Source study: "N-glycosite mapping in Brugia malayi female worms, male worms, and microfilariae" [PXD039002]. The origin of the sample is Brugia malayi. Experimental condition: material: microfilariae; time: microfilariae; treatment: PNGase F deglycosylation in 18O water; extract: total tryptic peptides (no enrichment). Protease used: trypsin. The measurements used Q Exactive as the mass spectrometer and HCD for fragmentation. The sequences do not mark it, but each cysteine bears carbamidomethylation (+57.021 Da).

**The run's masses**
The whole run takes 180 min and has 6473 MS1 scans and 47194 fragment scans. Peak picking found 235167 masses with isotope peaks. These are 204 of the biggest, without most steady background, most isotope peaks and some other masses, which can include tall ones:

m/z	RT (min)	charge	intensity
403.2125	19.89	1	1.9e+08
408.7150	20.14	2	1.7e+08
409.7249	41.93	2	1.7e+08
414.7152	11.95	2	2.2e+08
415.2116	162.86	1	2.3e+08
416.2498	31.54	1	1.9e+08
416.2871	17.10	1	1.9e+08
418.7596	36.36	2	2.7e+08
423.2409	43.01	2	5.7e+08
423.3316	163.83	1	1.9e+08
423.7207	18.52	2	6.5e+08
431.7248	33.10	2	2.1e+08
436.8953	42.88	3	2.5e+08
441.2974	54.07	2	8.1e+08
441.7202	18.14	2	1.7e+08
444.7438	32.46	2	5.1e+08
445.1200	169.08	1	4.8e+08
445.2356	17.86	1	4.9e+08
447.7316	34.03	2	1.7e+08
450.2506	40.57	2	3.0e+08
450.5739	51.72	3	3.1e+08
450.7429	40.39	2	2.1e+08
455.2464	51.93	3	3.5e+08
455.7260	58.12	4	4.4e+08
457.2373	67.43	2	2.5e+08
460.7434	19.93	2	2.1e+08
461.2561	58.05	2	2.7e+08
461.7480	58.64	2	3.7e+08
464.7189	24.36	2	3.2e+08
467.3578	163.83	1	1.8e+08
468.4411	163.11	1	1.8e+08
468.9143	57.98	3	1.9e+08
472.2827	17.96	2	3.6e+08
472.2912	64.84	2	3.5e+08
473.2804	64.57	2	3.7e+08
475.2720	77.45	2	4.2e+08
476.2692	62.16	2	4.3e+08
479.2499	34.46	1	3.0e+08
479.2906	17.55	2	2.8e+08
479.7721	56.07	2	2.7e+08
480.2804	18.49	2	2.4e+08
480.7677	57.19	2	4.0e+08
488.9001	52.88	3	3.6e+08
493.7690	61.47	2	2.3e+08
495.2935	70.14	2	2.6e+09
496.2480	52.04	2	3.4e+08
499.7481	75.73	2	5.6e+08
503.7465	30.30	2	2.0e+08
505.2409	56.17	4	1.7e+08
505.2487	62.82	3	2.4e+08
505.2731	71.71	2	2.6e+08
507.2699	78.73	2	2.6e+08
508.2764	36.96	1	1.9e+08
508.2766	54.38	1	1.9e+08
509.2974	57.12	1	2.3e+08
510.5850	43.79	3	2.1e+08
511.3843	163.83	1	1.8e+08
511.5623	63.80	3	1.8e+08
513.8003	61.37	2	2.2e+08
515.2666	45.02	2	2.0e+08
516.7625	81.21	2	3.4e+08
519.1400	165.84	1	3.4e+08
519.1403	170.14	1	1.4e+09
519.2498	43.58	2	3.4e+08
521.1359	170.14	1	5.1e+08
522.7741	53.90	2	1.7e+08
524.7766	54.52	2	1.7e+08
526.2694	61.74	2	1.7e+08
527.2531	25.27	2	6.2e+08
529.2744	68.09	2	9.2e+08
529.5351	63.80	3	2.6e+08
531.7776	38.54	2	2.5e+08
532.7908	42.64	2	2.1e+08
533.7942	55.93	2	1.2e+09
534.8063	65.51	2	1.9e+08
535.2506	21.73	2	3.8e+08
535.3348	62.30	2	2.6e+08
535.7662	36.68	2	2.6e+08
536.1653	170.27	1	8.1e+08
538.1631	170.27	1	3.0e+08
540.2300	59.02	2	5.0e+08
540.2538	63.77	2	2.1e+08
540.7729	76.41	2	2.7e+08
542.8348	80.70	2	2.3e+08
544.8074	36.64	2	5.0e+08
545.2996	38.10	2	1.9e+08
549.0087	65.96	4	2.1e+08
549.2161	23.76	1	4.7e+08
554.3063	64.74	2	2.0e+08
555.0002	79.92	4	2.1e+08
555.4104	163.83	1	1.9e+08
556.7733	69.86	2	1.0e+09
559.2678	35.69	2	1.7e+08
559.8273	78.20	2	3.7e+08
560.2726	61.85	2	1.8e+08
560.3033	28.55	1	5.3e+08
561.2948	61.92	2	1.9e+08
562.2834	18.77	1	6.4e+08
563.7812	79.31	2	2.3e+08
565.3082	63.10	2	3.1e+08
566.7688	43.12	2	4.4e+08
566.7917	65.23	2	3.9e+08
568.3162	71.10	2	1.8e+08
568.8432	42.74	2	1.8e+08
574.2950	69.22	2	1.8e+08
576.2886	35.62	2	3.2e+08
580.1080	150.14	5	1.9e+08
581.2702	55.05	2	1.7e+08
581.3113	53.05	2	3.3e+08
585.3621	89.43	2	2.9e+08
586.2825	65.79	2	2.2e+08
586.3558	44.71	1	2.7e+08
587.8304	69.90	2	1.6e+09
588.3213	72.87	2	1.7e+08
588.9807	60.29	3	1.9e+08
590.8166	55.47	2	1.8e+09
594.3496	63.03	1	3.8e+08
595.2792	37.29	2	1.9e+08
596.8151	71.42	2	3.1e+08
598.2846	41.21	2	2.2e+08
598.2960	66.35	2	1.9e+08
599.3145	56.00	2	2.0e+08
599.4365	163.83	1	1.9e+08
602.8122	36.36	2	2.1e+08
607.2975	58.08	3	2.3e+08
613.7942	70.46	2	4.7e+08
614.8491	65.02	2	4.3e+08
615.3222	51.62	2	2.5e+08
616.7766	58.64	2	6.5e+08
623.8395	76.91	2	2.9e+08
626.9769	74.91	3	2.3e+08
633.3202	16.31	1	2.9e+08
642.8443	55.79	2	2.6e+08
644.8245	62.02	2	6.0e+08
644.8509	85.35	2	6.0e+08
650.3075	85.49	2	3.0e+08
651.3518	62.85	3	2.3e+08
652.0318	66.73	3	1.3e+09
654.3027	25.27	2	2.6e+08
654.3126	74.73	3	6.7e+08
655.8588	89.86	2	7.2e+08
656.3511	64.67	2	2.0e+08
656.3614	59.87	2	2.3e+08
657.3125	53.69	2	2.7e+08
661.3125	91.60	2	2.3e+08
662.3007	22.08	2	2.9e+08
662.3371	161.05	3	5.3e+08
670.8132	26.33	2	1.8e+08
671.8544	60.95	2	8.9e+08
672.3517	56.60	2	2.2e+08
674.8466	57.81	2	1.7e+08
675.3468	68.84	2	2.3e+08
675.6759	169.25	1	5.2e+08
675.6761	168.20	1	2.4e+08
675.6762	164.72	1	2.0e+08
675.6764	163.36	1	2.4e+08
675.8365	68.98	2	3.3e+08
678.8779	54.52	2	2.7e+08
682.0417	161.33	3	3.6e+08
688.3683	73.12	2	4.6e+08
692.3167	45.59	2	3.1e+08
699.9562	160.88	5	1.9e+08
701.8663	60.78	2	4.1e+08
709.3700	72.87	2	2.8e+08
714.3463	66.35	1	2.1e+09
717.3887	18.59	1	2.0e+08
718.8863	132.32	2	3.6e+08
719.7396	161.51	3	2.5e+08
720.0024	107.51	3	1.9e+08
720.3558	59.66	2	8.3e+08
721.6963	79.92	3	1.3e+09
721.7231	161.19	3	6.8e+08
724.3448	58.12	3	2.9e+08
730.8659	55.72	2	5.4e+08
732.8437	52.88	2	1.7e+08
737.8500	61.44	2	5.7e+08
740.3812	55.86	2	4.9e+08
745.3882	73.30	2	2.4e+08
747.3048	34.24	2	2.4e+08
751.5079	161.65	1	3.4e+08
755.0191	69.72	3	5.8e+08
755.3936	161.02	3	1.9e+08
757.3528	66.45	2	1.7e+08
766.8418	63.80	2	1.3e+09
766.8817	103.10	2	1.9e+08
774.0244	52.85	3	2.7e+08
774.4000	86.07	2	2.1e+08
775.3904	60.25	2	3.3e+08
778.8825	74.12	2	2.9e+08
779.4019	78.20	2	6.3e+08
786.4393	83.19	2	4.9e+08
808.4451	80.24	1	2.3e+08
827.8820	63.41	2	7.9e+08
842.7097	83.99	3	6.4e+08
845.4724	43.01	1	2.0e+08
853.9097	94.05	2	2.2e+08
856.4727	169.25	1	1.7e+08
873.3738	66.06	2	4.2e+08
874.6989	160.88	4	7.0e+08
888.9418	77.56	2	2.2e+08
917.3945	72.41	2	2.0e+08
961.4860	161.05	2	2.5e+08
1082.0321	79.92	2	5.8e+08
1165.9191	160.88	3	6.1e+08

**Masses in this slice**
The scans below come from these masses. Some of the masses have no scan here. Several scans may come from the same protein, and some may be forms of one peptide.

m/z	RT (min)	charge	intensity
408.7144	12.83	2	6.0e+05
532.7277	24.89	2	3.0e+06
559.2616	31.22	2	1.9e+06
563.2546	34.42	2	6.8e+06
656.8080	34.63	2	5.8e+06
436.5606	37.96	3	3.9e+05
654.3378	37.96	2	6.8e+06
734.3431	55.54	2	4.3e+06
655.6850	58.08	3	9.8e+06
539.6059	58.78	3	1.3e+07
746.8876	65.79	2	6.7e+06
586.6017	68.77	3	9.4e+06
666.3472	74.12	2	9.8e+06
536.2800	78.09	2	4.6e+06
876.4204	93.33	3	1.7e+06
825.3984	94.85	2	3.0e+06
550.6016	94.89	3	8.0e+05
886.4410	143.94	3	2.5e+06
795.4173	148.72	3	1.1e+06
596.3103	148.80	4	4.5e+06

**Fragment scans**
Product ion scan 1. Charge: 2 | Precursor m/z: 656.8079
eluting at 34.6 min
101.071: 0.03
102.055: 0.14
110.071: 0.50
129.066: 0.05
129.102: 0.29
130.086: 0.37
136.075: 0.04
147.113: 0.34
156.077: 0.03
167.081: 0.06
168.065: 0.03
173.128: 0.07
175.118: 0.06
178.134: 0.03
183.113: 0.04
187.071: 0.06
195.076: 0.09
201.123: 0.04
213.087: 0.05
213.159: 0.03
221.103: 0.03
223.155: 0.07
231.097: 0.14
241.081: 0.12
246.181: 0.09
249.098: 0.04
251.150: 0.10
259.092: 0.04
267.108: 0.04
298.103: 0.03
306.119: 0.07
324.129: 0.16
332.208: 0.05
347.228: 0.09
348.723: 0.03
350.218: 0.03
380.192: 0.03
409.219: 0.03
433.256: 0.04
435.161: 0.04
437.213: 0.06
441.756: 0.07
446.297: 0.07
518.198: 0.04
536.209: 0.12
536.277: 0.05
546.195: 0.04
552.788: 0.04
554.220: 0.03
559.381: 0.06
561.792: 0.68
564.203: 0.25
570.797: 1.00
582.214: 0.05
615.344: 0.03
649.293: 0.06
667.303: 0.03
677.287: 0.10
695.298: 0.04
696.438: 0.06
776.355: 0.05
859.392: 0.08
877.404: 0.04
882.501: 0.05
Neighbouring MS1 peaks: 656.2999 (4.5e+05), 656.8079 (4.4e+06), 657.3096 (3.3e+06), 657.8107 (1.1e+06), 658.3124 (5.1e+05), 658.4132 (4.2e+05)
Proposed peptides: no peptide assigned

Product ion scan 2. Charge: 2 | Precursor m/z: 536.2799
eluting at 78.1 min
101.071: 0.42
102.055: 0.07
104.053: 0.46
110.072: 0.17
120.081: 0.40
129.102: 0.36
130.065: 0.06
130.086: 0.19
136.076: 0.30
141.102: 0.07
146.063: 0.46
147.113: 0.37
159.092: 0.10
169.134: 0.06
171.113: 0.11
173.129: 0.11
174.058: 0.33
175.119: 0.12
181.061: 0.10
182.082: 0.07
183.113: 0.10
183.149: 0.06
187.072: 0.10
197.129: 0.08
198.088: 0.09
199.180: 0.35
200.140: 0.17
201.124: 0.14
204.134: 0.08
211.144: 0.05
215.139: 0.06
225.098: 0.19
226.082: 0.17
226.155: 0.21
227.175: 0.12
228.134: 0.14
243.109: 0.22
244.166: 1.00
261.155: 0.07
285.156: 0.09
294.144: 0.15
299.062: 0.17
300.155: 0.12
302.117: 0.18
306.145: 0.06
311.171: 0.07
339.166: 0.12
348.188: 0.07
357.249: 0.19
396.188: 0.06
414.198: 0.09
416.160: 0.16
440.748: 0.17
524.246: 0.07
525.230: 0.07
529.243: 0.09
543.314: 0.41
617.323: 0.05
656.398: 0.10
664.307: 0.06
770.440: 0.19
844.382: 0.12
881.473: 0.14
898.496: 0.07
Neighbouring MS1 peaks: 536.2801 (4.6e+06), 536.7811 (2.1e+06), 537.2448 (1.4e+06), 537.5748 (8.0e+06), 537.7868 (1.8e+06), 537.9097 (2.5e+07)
Proposed peptides:
1) [+42.0106]-MQNLGELPK, 99%
Peak labels: 147.113 y1 | 244.166 y2 | 357.249 y3 | 543.314 y5 | 656.398 y6 | 770.440 y7 | 898.496 y8 | 174.058 b1 | 302.117 b2 | 416.160 b3 | 529.243 b4 | 129.102 y1-H2O | 130.086 y1-NH3 | 226.155 y2-H2O | 881.473 y8-NH3 | 440.748 y8-H2O 2+ | 146.063 a1 | 171.113 int(LG) | 183.149 int(LP-CO) | 187.072 int(GE) | 200.140 int(NL-CO) | 211.144 int(LP) | 228.134 int(NL) | 243.109 int(QN) | 285.156 int(NLG) | 300.155 int(LGE) | 414.198 int(NLGE) | 101.071 imm. Q | 102.055 imm. E | 104.053 imm. M

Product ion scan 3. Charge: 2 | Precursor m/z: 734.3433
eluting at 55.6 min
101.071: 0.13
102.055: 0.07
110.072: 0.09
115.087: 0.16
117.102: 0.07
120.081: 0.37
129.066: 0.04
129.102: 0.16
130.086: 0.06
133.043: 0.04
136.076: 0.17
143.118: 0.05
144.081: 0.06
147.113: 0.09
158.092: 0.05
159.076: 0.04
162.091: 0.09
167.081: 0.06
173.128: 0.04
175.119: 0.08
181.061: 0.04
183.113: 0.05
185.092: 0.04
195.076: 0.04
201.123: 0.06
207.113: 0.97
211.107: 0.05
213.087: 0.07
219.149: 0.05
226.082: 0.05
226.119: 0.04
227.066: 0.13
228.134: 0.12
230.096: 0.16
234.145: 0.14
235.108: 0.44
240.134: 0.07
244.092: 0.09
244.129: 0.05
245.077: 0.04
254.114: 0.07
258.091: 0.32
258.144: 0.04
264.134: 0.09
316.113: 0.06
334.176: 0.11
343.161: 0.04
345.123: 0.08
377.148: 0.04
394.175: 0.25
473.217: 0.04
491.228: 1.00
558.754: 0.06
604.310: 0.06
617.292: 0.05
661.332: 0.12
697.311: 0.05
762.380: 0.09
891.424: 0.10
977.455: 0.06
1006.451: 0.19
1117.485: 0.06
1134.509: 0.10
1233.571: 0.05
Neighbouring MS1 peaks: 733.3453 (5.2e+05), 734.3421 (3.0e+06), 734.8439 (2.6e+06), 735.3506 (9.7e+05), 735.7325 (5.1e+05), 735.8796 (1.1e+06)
Proposed peptides:
1) SFVQDETGLPCSK, 99%
Peak labels: 147.113 y1 | 234.145 y2 | 394.175 y3 | 491.228 y4 | 604.310 y5 | 661.332 y6 | 762.380 y7 | 891.424 y8 | 1006.451 y9 | 1134.509 y10 | 1233.571 y11 | 617.292 y11 2+ | 235.108 b2 | 334.176 b3 | 977.455 b9 | 129.102 y1-H2O | 130.086 y1-NH3 | 377.148 y3-NH3 | 473.217 y4-H2O | 1117.485 y10-NH3 | 558.754 y10-H2O 2+ | 207.113 a2 | 159.076 int(TG) | 227.066 int(DE-H2O) | 228.134 int(VQ) | 230.096 int(PC-CO) | 244.092 int(QD) | 245.077 int(DE) | 258.091 int(PC) | 343.161 int(VQD) | 345.123 int(PCS) | 101.071 imm. Q | 102.055 imm. E | 120.081 imm. F | 133.043 imm. C(cam)

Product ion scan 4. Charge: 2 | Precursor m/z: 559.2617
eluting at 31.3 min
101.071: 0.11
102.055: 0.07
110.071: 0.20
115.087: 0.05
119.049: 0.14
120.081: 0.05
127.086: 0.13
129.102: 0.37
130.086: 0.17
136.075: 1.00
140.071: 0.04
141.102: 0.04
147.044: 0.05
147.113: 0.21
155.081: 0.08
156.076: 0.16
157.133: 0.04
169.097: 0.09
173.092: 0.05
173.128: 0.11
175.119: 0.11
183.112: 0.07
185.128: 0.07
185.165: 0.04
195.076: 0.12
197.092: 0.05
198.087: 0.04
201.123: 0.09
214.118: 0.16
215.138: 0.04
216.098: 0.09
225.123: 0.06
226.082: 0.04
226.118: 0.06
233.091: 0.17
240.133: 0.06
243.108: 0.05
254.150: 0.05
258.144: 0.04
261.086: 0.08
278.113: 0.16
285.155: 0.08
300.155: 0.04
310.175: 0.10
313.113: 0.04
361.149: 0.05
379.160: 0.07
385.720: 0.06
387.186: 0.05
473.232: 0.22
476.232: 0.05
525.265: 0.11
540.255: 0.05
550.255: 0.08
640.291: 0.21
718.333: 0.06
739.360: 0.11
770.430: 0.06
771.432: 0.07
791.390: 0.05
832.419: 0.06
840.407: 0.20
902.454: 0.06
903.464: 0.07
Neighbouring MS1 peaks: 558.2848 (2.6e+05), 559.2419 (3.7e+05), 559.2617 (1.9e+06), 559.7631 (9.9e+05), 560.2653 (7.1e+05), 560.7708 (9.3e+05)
Proposed peptides:
1) YNTVDSQYK, 99%
Peak labels: 147.113 y1 | 310.175 y2 | 525.265 y4 | 640.291 y5 | 739.360 y6 | 840.407 y7 | 278.113 b2 | 379.160 b3 | 129.102 y1-H2O | 130.086 y1-NH3 | 261.086 b2-NH3 | 361.149 b3-H2O | 550.255 parent-H2O 2+ | 101.071 imm. Q | 136.075 imm. Y

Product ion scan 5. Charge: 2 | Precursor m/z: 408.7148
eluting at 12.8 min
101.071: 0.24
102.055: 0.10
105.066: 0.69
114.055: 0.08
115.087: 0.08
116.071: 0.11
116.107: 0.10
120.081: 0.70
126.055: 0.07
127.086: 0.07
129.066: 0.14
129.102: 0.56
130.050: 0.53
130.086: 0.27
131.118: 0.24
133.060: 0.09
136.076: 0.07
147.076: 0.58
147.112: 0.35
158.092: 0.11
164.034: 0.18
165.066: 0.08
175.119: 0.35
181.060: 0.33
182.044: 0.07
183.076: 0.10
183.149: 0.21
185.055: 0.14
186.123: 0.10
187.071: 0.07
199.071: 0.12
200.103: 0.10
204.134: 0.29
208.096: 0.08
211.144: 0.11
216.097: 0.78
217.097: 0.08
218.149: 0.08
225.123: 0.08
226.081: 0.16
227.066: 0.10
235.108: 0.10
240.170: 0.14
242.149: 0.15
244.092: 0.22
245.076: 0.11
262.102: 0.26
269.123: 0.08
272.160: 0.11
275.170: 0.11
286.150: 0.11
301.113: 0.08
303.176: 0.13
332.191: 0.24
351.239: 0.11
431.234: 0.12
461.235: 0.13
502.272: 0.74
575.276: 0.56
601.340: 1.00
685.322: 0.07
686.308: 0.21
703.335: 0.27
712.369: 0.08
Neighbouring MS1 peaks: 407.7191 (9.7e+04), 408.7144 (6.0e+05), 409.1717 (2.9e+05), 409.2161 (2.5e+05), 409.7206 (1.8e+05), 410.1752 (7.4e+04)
Proposed peptides:
1) IQNEGAGK, 99%
Peak labels: 147.112 y1 | 204.134 y2 | 275.170 y3 | 332.191 y4 | 461.235 y5 | 575.276 y6 | 703.335 y7 | 242.149 b2 | 129.102 y1-H2O | 130.086 y1-NH3 | 186.123 y2-H2O | 685.322 y7-H2O | 686.308 y7-NH3 | 225.123 b2-NH3 | 101.071 imm. Q | 102.055 imm. E

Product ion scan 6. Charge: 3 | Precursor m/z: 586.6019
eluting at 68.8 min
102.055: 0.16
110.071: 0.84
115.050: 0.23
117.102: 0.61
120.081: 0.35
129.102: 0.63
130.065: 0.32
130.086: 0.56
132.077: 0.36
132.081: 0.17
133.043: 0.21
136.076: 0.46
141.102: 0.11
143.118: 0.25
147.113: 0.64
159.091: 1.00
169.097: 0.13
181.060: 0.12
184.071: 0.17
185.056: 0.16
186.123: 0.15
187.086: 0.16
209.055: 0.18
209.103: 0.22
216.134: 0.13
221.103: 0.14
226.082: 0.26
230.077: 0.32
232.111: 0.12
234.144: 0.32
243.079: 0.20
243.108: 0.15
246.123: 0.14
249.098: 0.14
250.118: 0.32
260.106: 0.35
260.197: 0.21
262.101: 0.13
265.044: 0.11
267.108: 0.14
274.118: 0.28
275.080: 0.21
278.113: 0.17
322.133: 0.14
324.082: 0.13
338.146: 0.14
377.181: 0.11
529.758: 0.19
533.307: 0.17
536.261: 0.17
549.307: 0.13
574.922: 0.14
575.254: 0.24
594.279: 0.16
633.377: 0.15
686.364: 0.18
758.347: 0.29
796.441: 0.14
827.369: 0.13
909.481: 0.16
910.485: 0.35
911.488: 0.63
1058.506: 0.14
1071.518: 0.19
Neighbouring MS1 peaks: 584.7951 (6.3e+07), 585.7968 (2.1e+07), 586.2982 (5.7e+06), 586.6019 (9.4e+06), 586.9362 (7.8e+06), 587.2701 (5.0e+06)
Proposed peptides:
1) NQDNVEGWEHAMLSK, 99%
Peak labels: 147.113 y1 | 234.144 y2 | 549.307 y5 | 686.364 y6 | 1058.506 y9 | 529.758 y9 2+ | 594.279 y10 2+ | 758.347 y13 2+ | 243.108 b2 | 129.102 y1-H2O | 130.086 y1-NH3 | 216.134 y2-H2O | 226.082 b2-NH3 | 338.146 int(EHA) | 102.055 imm. E | 110.071 imm. H | 159.091 imm. W

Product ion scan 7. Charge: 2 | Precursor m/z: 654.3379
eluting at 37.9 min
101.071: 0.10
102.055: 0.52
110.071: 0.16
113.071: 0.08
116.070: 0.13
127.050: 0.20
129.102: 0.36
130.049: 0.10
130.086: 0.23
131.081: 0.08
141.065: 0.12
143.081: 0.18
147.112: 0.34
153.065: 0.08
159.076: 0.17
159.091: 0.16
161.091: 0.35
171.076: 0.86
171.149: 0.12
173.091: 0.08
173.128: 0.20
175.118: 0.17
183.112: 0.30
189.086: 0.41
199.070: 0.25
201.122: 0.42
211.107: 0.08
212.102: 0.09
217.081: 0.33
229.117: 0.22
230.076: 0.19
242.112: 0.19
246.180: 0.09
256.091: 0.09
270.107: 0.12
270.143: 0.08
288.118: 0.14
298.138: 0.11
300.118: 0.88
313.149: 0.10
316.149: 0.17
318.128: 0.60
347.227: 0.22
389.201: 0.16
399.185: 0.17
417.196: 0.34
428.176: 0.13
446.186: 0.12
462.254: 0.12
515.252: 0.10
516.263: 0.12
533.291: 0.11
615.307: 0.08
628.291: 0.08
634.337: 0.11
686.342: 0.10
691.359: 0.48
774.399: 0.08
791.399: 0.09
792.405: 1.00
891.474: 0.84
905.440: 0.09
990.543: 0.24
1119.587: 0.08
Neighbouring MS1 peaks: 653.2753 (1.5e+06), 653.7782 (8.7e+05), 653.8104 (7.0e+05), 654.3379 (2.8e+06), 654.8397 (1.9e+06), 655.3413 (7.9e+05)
Proposed peptides:
1) TSEVVTGTADTVK, 99%
Peak labels: 147.112 y1 | 246.180 y2 | 347.227 y3 | 462.254 y4 | 533.291 y5 | 634.337 y6 | 691.359 y7 | 792.405 y8 | 891.474 y9 | 990.543 y10 | 1119.587 y11 | 189.086 b2 | 318.128 b3 | 417.196 b4 | 516.263 b5 | 129.102 y1-H2O | 130.086 y1-NH3 | 774.399 y8-H2O | 171.076 b2-H2O | 300.118 b3-H2O | 399.185 b4-H2O | 161.091 a2 | 389.201 a4 | 131.081 int(TG-CO) | 141.065 int(TG-H2O) | 159.076 int(TG) | 173.091 int(TA) | 173.128 int(VT-CO) | 183.112 int(VT-H2O) | 199.070 int(SE-H2O) | 201.122 int(VT) | 211.107 int(EV-H2O) | 217.081 int(SE) | 229.117 int(EV) | 270.107 int(TAD-H2O) | 288.118 int(TAD) | 298.138 int(SEV-H2O) | 316.149 int(SEV) | 102.055 imm. E

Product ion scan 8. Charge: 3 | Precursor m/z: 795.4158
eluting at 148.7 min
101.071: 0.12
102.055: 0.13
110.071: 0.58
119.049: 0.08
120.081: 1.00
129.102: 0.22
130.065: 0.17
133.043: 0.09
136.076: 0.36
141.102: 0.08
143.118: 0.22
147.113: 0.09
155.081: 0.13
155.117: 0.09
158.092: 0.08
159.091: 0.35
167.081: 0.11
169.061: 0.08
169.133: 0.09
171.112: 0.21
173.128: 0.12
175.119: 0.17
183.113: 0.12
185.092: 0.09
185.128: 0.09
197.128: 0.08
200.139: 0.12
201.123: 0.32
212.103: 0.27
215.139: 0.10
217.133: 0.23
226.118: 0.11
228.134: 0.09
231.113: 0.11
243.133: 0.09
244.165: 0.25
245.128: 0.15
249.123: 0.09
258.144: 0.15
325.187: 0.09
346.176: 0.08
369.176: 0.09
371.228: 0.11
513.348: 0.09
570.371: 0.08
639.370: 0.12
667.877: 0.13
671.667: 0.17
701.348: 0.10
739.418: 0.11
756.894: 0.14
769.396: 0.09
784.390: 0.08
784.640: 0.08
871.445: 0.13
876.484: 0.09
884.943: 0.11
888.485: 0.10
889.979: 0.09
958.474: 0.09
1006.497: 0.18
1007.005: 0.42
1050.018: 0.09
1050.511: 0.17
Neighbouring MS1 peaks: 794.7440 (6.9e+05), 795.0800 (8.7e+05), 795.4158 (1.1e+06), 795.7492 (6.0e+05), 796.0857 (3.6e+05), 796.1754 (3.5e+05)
Proposed peptides:
1) LGISPFTEFTADINHSLQHVR as its M+2 isotope, 85%
Peak labels: 175.119 y1 | 739.418 y6 | 876.484 y7 | 769.396 y13 2+ | 1006.497 y17 2+ | 1050.018 y18 2+ | 171.112 b2 | 371.228 b4 | 158.092 y1-NH3 | 143.118 a2 | 258.144 int(GIS) | 346.176 int(PFT) | 101.071 imm. Q | 102.055 imm. E | 110.071 imm. H | 120.081 imm. F | 1007.005 y17 2+ 13C | 1050.511 y18 2+ 13C

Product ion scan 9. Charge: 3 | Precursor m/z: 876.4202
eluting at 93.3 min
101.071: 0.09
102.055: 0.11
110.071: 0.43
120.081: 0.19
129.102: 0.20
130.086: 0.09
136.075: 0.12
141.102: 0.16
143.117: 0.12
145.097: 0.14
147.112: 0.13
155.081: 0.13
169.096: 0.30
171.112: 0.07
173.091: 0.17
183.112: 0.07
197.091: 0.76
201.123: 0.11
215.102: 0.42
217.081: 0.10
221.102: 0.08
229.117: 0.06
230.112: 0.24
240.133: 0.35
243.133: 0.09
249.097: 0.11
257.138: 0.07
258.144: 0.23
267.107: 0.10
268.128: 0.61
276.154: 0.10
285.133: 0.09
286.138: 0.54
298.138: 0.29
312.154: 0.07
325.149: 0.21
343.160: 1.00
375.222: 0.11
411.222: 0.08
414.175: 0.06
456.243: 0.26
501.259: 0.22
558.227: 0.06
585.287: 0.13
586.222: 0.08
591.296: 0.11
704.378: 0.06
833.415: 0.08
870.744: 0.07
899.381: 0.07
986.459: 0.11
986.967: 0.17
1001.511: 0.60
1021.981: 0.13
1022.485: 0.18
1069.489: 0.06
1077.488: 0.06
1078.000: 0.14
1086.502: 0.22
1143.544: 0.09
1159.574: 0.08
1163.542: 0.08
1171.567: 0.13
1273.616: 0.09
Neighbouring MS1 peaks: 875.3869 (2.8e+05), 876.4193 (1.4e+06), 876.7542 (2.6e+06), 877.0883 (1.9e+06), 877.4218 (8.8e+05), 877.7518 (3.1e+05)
Proposed peptides:
1) [+42.0106]-ATAGLEAGDEHFINGTPAELSEVEK, 99%
Peak labels: 147.112 y1 | 276.154 y2 | 375.222 y3 | 591.296 y5 | 704.378 y6 | 833.415 y7 | 1001.511 y9 | 501.259 y9 2+ | 1159.574 y11 | 1273.616 y12 | 986.459 y18 2+ | 1021.981 y19 2+ | 1086.502 y20 2+ | 215.102 b2 | 286.138 b3 | 343.160 b4 | 456.243 b5 | 585.287 b6 | 129.102 y1-H2O | 130.086 y1-NH3 | 1077.488 y20-H2O 2+ | 197.091 b2-H2O | 268.128 b3-H2O | 325.149 b4-H2O | 258.144 a3 | 870.744 parent-NH3 3+ | 141.102 int(PA-CO) | 143.117 int(GL-CO) | 145.097 int(TA-CO) | 155.081 int(TA-H2O) | 169.096 int(PA) | 171.112 int(GL) | 173.091 int(TA) | 183.112 int(LS-H2O) | 201.123 int(LS) | 217.081 int(SE) | 229.117 int(EV) | 230.112 int(TAG) | 243.133 int(LE) | 249.097 int(EH-H2O) | 257.138 int(HF-CO) | 267.107 int(EH) | 285.133 int(HF) | 298.138 int(PAE) | 411.222 int(PAEL) | 414.175 int(EHF) | 102.055 imm. E | 110.071 imm. H | 120.081 imm. F | 986.967 y18 2+ 13C | 1022.485 y19 2+ 13C

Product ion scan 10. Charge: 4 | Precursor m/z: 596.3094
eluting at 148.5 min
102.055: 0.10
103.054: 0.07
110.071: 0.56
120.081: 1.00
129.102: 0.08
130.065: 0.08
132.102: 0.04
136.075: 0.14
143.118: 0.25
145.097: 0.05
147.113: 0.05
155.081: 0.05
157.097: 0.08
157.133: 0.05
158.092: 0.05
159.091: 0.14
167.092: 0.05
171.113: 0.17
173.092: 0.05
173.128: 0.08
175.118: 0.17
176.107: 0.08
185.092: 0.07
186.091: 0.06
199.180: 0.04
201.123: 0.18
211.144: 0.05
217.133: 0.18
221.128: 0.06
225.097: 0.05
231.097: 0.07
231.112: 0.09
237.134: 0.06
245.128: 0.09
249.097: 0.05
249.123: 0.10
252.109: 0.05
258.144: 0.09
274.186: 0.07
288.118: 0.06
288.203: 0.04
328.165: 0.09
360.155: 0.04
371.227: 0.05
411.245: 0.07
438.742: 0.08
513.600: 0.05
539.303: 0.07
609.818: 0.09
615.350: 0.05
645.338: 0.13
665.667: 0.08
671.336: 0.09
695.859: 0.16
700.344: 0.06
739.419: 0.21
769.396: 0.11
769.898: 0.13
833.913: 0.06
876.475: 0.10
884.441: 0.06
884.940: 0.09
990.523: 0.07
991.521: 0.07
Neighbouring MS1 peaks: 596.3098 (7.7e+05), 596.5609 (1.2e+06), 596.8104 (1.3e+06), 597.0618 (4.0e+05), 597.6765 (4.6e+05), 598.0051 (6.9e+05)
Proposed peptides:
1) LGISPFTEFTADINHSLQHVR, 99%
Peak labels: 175.118 y1 | 274.186 y2 | 411.245 y3 | 539.303 y4 | 739.419 y6 | 876.475 y7 | 438.742 y7 2+ | 990.523 y8 | 609.818 y10 2+ | 645.338 y11 2+ | 695.859 y12 2+ | 769.396 y13 2+ | 833.913 y14 2+ | 884.441 y15 2+ | 671.336 y17 3+ | 700.344 y18 3+ | 171.113 b2 | 371.227 b4 | 615.350 b6 | 158.092 y1-NH3 | 143.118 a2 | 145.097 int(TA-CO) | 155.081 int(TA-H2O) | 157.097 int(SP-CO) | 173.092 int(TA) | 173.128 int(IS-CO) | 185.092 int(SP) | 201.123 int(IS) | 217.133 int(PF-CO) | 221.128 int(FT-CO) | 225.097 int(HS) | 231.097 int(TE) | 231.112 int(FT-H2O) | 237.134 int(HV) | 245.128 int(PF) | 249.123 int(FT) | 252.109 int(NH) | 258.144 int(GIS) | 288.118 int(TAD) | 102.055 imm. E | 110.071 imm. H | 120.081 imm. F | 769.898 y13 2+ 13C | 884.940 y15 2+ 13C | 991.521 y8 13C

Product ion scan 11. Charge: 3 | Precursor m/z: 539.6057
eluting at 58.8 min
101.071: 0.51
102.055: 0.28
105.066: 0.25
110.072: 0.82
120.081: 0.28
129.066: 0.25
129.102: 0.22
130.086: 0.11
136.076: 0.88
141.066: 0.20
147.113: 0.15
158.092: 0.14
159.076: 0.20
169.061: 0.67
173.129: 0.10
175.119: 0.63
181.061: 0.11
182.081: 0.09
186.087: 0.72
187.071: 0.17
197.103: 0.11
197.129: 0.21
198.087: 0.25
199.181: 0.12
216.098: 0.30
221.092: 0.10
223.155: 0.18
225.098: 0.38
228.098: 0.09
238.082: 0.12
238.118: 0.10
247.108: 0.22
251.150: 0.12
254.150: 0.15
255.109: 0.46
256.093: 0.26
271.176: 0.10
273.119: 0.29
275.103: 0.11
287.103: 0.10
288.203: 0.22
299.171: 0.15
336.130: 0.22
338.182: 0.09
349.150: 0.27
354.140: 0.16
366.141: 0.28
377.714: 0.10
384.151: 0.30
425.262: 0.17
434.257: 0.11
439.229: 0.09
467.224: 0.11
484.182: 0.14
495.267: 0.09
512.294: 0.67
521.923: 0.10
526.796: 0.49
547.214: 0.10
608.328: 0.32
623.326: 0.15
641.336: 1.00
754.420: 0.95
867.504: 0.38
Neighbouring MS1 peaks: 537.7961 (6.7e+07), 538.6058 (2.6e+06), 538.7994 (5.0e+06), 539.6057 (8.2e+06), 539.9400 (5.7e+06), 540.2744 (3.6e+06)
Proposed peptides:
1) EGSQYGQIIESHIR, 99%
Peak labels: 175.119 y1 | 288.203 y2 | 425.262 y3 | 512.294 y4 | 641.336 y5 | 754.420 y6 | 377.714 y6 2+ | 867.504 y7 | 434.257 y7 2+ | 526.796 y9 2+ | 608.328 y10 2+ | 187.071 b2 | 158.092 y1-NH3 | 271.176 y2-NH3 | 495.267 y4-NH3 | 623.326 y5-H2O | 169.061 b2-H2O | 256.093 b3-H2O | 384.151 b4-H2O | 547.214 b5-H2O | 102.055 a1 | 159.076 a2 | 186.087 int(GQ) | 197.103 int(SH-CO) | 198.087 int(SQ-H2O) | 216.098 int(SQ) | 221.092 int(YG) | 223.155 int(HI-CO) | 225.098 int(SH) | 251.150 int(HI) | 255.109 int(GSQ-H2O) | 273.119 int(GSQ) | 299.171 int(GQI) | 336.130 int(ESH-H2O) | 338.182 int(SHI) | 349.150 int(QYG) | 354.140 int(ESH) | 467.224 int(IESH) | 101.071 imm. Q | 110.072 imm. H | 136.076 imm. Y

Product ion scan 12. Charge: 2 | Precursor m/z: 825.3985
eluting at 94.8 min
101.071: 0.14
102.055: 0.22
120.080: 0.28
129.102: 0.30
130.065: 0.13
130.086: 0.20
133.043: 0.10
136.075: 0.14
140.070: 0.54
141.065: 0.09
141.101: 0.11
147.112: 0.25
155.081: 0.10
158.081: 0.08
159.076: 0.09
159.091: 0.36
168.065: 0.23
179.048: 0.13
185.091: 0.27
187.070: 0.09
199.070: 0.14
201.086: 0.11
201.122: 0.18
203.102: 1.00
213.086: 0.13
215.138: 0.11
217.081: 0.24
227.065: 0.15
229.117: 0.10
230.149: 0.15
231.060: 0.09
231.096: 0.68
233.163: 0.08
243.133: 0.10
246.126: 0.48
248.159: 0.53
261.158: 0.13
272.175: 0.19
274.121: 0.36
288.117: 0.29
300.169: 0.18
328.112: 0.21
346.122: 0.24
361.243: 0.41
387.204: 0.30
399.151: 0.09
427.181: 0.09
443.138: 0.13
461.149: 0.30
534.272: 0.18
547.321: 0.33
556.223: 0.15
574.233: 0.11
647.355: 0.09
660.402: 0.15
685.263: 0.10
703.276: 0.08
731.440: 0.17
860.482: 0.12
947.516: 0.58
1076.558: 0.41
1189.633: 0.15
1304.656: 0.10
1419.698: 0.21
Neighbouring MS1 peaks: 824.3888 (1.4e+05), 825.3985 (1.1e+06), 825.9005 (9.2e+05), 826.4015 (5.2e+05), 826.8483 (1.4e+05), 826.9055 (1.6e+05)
Proposed peptides:
1) TEDDLESEALWLTK, 99%
Peak labels: 147.112 y1 | 248.159 y2 | 361.243 y3 | 547.321 y4 | 660.402 y5 | 731.440 y6 | 860.482 y7 | 947.516 y8 | 1076.558 y9 | 1189.633 y10 | 1304.656 y11 | 1419.698 y12 | 231.096 b2 | 346.122 b3 | 461.149 b4 | 574.233 b5 | 703.276 b6 | 129.102 y1-H2O | 130.086 y1-NH3 | 230.149 y2-H2O | 213.086 b2-H2O | 328.112 b3-H2O | 443.138 b4-H2O | 556.223 b5-H2O | 685.263 b6-H2O | 203.102 a2 | 199.070 int(ES-H2O) | 201.086 int(EA) | 201.122 int(DL-CO) | 215.138 int(LT) | 217.081 int(ES) | 229.117 int(DL) | 231.060 int(DD) | 243.133 int(LE) | 272.175 int(LW-CO) | 288.117 int(SEA) | 300.169 int(LW) | 102.055 imm. E | 159.091 imm. W

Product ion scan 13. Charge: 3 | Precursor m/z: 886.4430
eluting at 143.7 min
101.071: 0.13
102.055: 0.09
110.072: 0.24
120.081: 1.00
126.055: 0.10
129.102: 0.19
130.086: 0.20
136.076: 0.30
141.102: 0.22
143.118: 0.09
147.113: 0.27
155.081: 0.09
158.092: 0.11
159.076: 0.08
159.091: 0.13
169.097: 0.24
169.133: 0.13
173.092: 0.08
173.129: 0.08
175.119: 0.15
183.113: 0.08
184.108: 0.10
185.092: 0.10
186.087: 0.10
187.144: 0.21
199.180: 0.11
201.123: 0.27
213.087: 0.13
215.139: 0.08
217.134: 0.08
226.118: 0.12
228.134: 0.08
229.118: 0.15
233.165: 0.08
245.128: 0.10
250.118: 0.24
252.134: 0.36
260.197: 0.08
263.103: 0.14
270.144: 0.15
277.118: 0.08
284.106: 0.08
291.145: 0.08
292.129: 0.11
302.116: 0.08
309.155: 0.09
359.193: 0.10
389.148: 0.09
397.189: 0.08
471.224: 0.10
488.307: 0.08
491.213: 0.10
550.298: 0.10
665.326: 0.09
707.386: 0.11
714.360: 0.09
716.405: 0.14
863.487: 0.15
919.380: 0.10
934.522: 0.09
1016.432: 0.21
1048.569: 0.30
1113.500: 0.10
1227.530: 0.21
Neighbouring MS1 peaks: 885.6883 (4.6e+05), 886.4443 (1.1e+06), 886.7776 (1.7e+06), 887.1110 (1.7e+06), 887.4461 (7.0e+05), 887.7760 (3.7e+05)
Proposed peptides:
1) NPPPPFEFDADPATINAFDLDLIK, 90%
Peak labels: 147.113 y1 | 260.197 y2 | 187.144 y3 2+ | 488.307 y4 | 863.487 y7 | 934.522 y8 | 1048.569 y9 | 309.155 b3 | 1227.530 b11 | 129.102 y1-H2O | 130.086 y1-NH3 | 707.386 y13-NH3 2+ | 291.145 b3-H2O | 292.129 b3-NH3 | 184.108 a2 | 252.134 int(PAT-H2O) | 270.144 int(PAT) | 471.224 int(PPFE) | 491.213 int(FDLD) | 665.326 int(PPPPFE) | 102.055 imm. E | 120.081 imm. F

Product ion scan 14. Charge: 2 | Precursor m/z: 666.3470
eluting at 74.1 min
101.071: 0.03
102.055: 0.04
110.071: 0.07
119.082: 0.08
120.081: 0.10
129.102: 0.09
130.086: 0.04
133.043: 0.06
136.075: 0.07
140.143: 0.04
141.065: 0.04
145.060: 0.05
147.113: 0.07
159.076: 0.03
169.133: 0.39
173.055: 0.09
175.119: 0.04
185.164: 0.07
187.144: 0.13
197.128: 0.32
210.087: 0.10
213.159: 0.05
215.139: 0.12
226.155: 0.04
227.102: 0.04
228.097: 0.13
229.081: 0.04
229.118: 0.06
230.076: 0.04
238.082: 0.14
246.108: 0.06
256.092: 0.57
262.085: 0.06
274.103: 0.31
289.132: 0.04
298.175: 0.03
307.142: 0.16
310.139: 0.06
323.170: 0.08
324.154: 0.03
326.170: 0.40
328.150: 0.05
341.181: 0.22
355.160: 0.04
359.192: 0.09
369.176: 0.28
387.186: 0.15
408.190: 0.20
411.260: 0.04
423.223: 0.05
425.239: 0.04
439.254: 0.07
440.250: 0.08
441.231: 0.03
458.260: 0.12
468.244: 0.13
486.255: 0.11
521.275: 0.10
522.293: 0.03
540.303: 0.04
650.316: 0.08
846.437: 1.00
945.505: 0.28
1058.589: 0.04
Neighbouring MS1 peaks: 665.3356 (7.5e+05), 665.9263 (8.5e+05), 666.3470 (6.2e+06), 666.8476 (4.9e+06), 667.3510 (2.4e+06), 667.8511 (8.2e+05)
Proposed peptides:
1) N[+0.9840]GTIVPVEITCK, 99%
Peak labels: 147.113 y1 | 307.142 y2 | 408.190 y3 | 521.275 y4 | 650.316 y5 | 846.437 y7 | 945.505 y8 | 1058.589 y9 | 173.055 b2 | 274.103 b3 | 387.186 b4 | 486.255 b5 | 129.102 y1-H2O | 130.086 y1-NH3 | 289.132 y2-H2O | 256.092 b3-H2O | 369.176 b4-H2O | 468.244 b5-H2O | 145.060 a2 | 246.108 a3 | 359.192 a4 | 458.260 a5 | 141.065 int(GT-H2O) | 159.076 int(GT) | 169.133 int(VP-CO) | 185.164 int(IV-CO) | 187.144 int(TI-CO) | 197.128 int(VP) | 213.159 int(IV) | 215.139 int(TI) | 229.118 int(VE) | 262.085 int(TC) | 326.170 int(PVE) | 411.260 int(TIVP) | 425.239 int(VPVE) | 439.254 int(PVEI) | 540.303 int(PVEIT) | 102.055 imm. E | 133.043 imm. C(cam)

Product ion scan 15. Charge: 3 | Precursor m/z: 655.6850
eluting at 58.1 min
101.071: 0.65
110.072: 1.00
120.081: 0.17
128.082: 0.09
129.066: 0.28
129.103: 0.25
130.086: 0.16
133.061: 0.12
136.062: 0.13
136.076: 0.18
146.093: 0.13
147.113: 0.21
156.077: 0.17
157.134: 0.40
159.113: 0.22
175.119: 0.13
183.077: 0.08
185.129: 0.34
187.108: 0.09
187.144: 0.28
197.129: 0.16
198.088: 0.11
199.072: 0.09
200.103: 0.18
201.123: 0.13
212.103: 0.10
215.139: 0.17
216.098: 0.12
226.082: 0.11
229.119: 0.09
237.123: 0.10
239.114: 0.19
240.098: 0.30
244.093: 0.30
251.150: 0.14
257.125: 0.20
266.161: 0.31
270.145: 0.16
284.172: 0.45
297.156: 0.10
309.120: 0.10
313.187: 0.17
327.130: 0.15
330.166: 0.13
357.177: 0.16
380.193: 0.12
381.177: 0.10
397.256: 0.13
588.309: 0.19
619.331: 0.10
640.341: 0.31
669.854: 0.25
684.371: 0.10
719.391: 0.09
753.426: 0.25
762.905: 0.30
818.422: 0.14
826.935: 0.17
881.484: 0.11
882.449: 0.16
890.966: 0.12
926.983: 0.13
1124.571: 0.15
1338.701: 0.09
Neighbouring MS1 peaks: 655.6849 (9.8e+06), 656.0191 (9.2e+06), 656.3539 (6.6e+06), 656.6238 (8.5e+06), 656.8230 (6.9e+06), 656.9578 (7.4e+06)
Proposed peptides:
1) LAQQSVTLDQQINEIHK, 99%
Peak labels: 147.113 y1 | 284.172 y2 | 397.256 y3 | 640.341 y5 | 753.426 y6 | 881.484 y7 | 1124.571 y9 | 619.331 y10 2+ | 1338.701 y11 | 669.854 y11 2+ | 719.391 y12 2+ | 762.905 y13 2+ | 826.935 y14 2+ | 890.966 y15 2+ | 185.129 b2 | 313.187 b3 | 129.103 y1-H2O | 130.086 y1-NH3 | 266.161 y2-H2O | 818.422 y14-NH3 2+ | 882.449 y15-NH3 2+ | 157.134 a2 | 159.113 int(SV-CO) | 187.108 int(SV) | 187.144 int(TL-CO) | 197.129 int(TL-H2O) | 198.088 int(QS-H2O) | 200.103 int(AQ) | 201.123 int(VT) | 215.139 int(TL) | 216.098 int(QS) | 229.119 int(LD) | 244.093 int(DQ) | 251.150 int(IH) | 257.125 int(QQ) | 330.166 int(TLD) | 357.177 int(LDQ) | 380.193 int(EIH) | 101.071 imm. Q | 110.072 imm. H

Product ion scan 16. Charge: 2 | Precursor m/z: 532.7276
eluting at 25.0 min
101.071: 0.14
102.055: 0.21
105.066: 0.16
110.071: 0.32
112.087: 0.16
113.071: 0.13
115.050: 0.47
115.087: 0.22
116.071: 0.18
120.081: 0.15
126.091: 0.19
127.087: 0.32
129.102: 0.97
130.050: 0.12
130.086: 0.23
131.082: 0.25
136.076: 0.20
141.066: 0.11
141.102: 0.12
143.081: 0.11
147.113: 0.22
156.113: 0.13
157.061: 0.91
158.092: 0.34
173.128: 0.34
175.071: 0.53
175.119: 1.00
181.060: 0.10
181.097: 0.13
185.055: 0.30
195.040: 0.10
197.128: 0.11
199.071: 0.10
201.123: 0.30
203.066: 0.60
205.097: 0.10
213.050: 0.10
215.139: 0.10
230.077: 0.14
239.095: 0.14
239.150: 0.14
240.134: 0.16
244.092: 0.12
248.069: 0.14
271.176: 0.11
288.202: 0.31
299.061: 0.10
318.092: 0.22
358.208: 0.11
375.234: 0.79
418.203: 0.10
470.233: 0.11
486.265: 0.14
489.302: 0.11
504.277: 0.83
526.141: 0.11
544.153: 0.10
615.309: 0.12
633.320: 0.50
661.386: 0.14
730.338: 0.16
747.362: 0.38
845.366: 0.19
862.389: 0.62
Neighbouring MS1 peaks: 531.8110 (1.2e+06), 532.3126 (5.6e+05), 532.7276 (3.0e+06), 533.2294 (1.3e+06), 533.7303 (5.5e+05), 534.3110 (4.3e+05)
Proposed peptides:
1) SDDNEESLR, 99%
Peak labels: 175.119 y1 | 288.202 y2 | 375.234 y3 | 504.277 y4 | 633.320 y5 | 747.362 y6 | 862.389 y7 | 203.066 b2 | 318.092 b3 | 158.092 y1-NH3 | 271.176 y2-NH3 | 358.208 y3-NH3 | 486.265 y4-H2O | 615.309 y5-H2O | 730.338 y6-NH3 | 845.366 y7-NH3 | 185.055 b2-H2O | 544.153 b5-NH3 | 175.071 a2 | 173.128 int(SL-CO) | 201.123 int(SL) | 230.077 int(DN) | 244.092 int(NE) | 102.055 imm. E | 112.087 imm. R-NH3

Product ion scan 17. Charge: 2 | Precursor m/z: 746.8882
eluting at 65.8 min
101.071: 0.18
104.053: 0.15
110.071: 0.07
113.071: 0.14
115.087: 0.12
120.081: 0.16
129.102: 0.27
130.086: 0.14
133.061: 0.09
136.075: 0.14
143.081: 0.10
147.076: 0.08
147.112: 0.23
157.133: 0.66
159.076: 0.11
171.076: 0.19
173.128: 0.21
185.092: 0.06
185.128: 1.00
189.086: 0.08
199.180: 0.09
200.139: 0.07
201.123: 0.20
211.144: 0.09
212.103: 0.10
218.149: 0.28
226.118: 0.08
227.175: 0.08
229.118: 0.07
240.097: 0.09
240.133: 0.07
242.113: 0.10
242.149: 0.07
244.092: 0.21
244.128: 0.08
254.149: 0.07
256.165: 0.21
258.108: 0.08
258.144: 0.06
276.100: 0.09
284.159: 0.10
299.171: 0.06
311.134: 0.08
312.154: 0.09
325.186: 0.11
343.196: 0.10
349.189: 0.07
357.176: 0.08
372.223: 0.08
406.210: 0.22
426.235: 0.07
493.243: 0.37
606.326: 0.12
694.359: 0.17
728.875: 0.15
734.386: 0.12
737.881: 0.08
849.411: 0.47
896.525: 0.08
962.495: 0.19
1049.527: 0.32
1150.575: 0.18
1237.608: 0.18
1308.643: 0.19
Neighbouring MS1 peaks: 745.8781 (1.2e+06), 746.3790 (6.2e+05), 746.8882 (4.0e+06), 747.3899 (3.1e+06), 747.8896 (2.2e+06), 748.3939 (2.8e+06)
Proposed peptides:
1) IAASTSIDQISGMAK, 99%
Peak labels: 147.112 y1 | 218.149 y2 | 349.189 y3 | 406.210 y4 | 493.243 y5 | 606.326 y6 | 734.386 y7 | 849.411 y8 | 962.495 y9 | 1049.527 y10 | 1150.575 y11 | 1237.608 y12 | 1308.643 y13 | 185.128 b2 | 256.165 b3 | 343.196 b4 | 129.102 y1-H2O | 130.086 y1-NH3 | 200.139 y2-H2O | 201.123 y2-NH3 | 325.186 b4-H2O | 426.235 b5-H2O | 157.133 a2 | 737.881 parent-H2O 2+ | 115.087 int(AA-CO) | 143.081 int(AA) | 159.076 int(AS) | 171.076 int(ST-H2O) | 189.086 int(ST) | 229.118 int(ID) | 240.133 int(ISG-H2O) | 242.149 int(QI) | 244.092 int(DQ) | 258.144 int(ISG) | 276.100 int(SGM) | 357.176 int(IDQ) | 101.071 imm. Q | 104.053 imm. M

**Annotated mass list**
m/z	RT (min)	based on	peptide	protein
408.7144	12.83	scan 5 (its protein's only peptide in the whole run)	IQNEGAGK	Bma-daf-16 (rests on one peptide)
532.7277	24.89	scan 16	SDDNEESLR	UMP-CMP kinase (A0A7I4KHF0)
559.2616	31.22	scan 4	YNTVDSQYK	bma-prp-21
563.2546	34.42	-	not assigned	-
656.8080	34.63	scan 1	not assigned	-
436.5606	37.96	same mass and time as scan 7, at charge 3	TSEVVTGTADTVK	Tumor protein D52 family protein (A0A4E9F2E1)
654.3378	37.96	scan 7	TSEVVTGTADTVK	Tumor protein D52 family protein (A0A4E9F2E1)
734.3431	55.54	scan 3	SFVQDETGLPCSK	bma-prp-21
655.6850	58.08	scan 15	LAQQSVTLDQQINEIHK	bma-prp-21
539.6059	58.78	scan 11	EGSQYGQIIESHIR	UMP-CMP kinase (A0A7I4KHF0)
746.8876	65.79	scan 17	IAASTSIDQISGMAK	Tumor protein D52 family protein (A0A4E9F2E1)
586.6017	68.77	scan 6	NQDNVEGWEHAMLSK	UMP-CMP kinase (A0A7I4KHF0)
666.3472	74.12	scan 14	N[+0.9840]GTIVPVEITCK	UMP-CMP kinase (A0A7I4KHF0)
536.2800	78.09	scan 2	[+42.0106]-MQNLGELPK	UMP-CMP kinase (A0A7I4KHF0)
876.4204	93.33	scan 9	[+42.0106]-ATAGLEAGDEHFINGTPAELSEVEK	Tumor protein D52 family protein (A0A4E9F2E1)
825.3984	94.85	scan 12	TEDDLESEALWLTK	bma-prp-21
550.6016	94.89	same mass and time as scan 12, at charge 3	TEDDLESEALWLTK	bma-prp-21
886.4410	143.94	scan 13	NPPPPFEFDADPATINAFDLDLIK	bma-prp-21
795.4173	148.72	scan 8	LGISPFTEFTADINHSLQHVR as its M+2 isotope	Tumor protein D52 family protein (A0A4E9F2E1)
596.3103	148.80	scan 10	LGISPFTEFTADINHSLQHVR	Tumor protein D52 family protein (A0A4E9F2E1)

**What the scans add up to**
- Scans 2, 6, 11, 14 and 16: 5 peptides of UMP-CMP kinase (Bm3965, A0A7I4KHF0). These scans cover residues 1-9, 50-75, 131-145 and 173-181 of its 229 residues.
- Scans 3, 4, 12, 13 and 15: 5 peptides of BMA-PRP-21, isoform a (bma-prp-21, A0A0J9Y816). These scans cover residues 123-146, 422-430, 510-526, 715-728 and 770-782 of its 821 residues.
- Scans 7, 8, 9, 10 and 17: 4 peptides of Tumor protein D52 family protein (Bm3342, A0A4E9F2E1). These scans cover residues 2-26, 61-81, 89-101 and 129-143 of its 164 residues.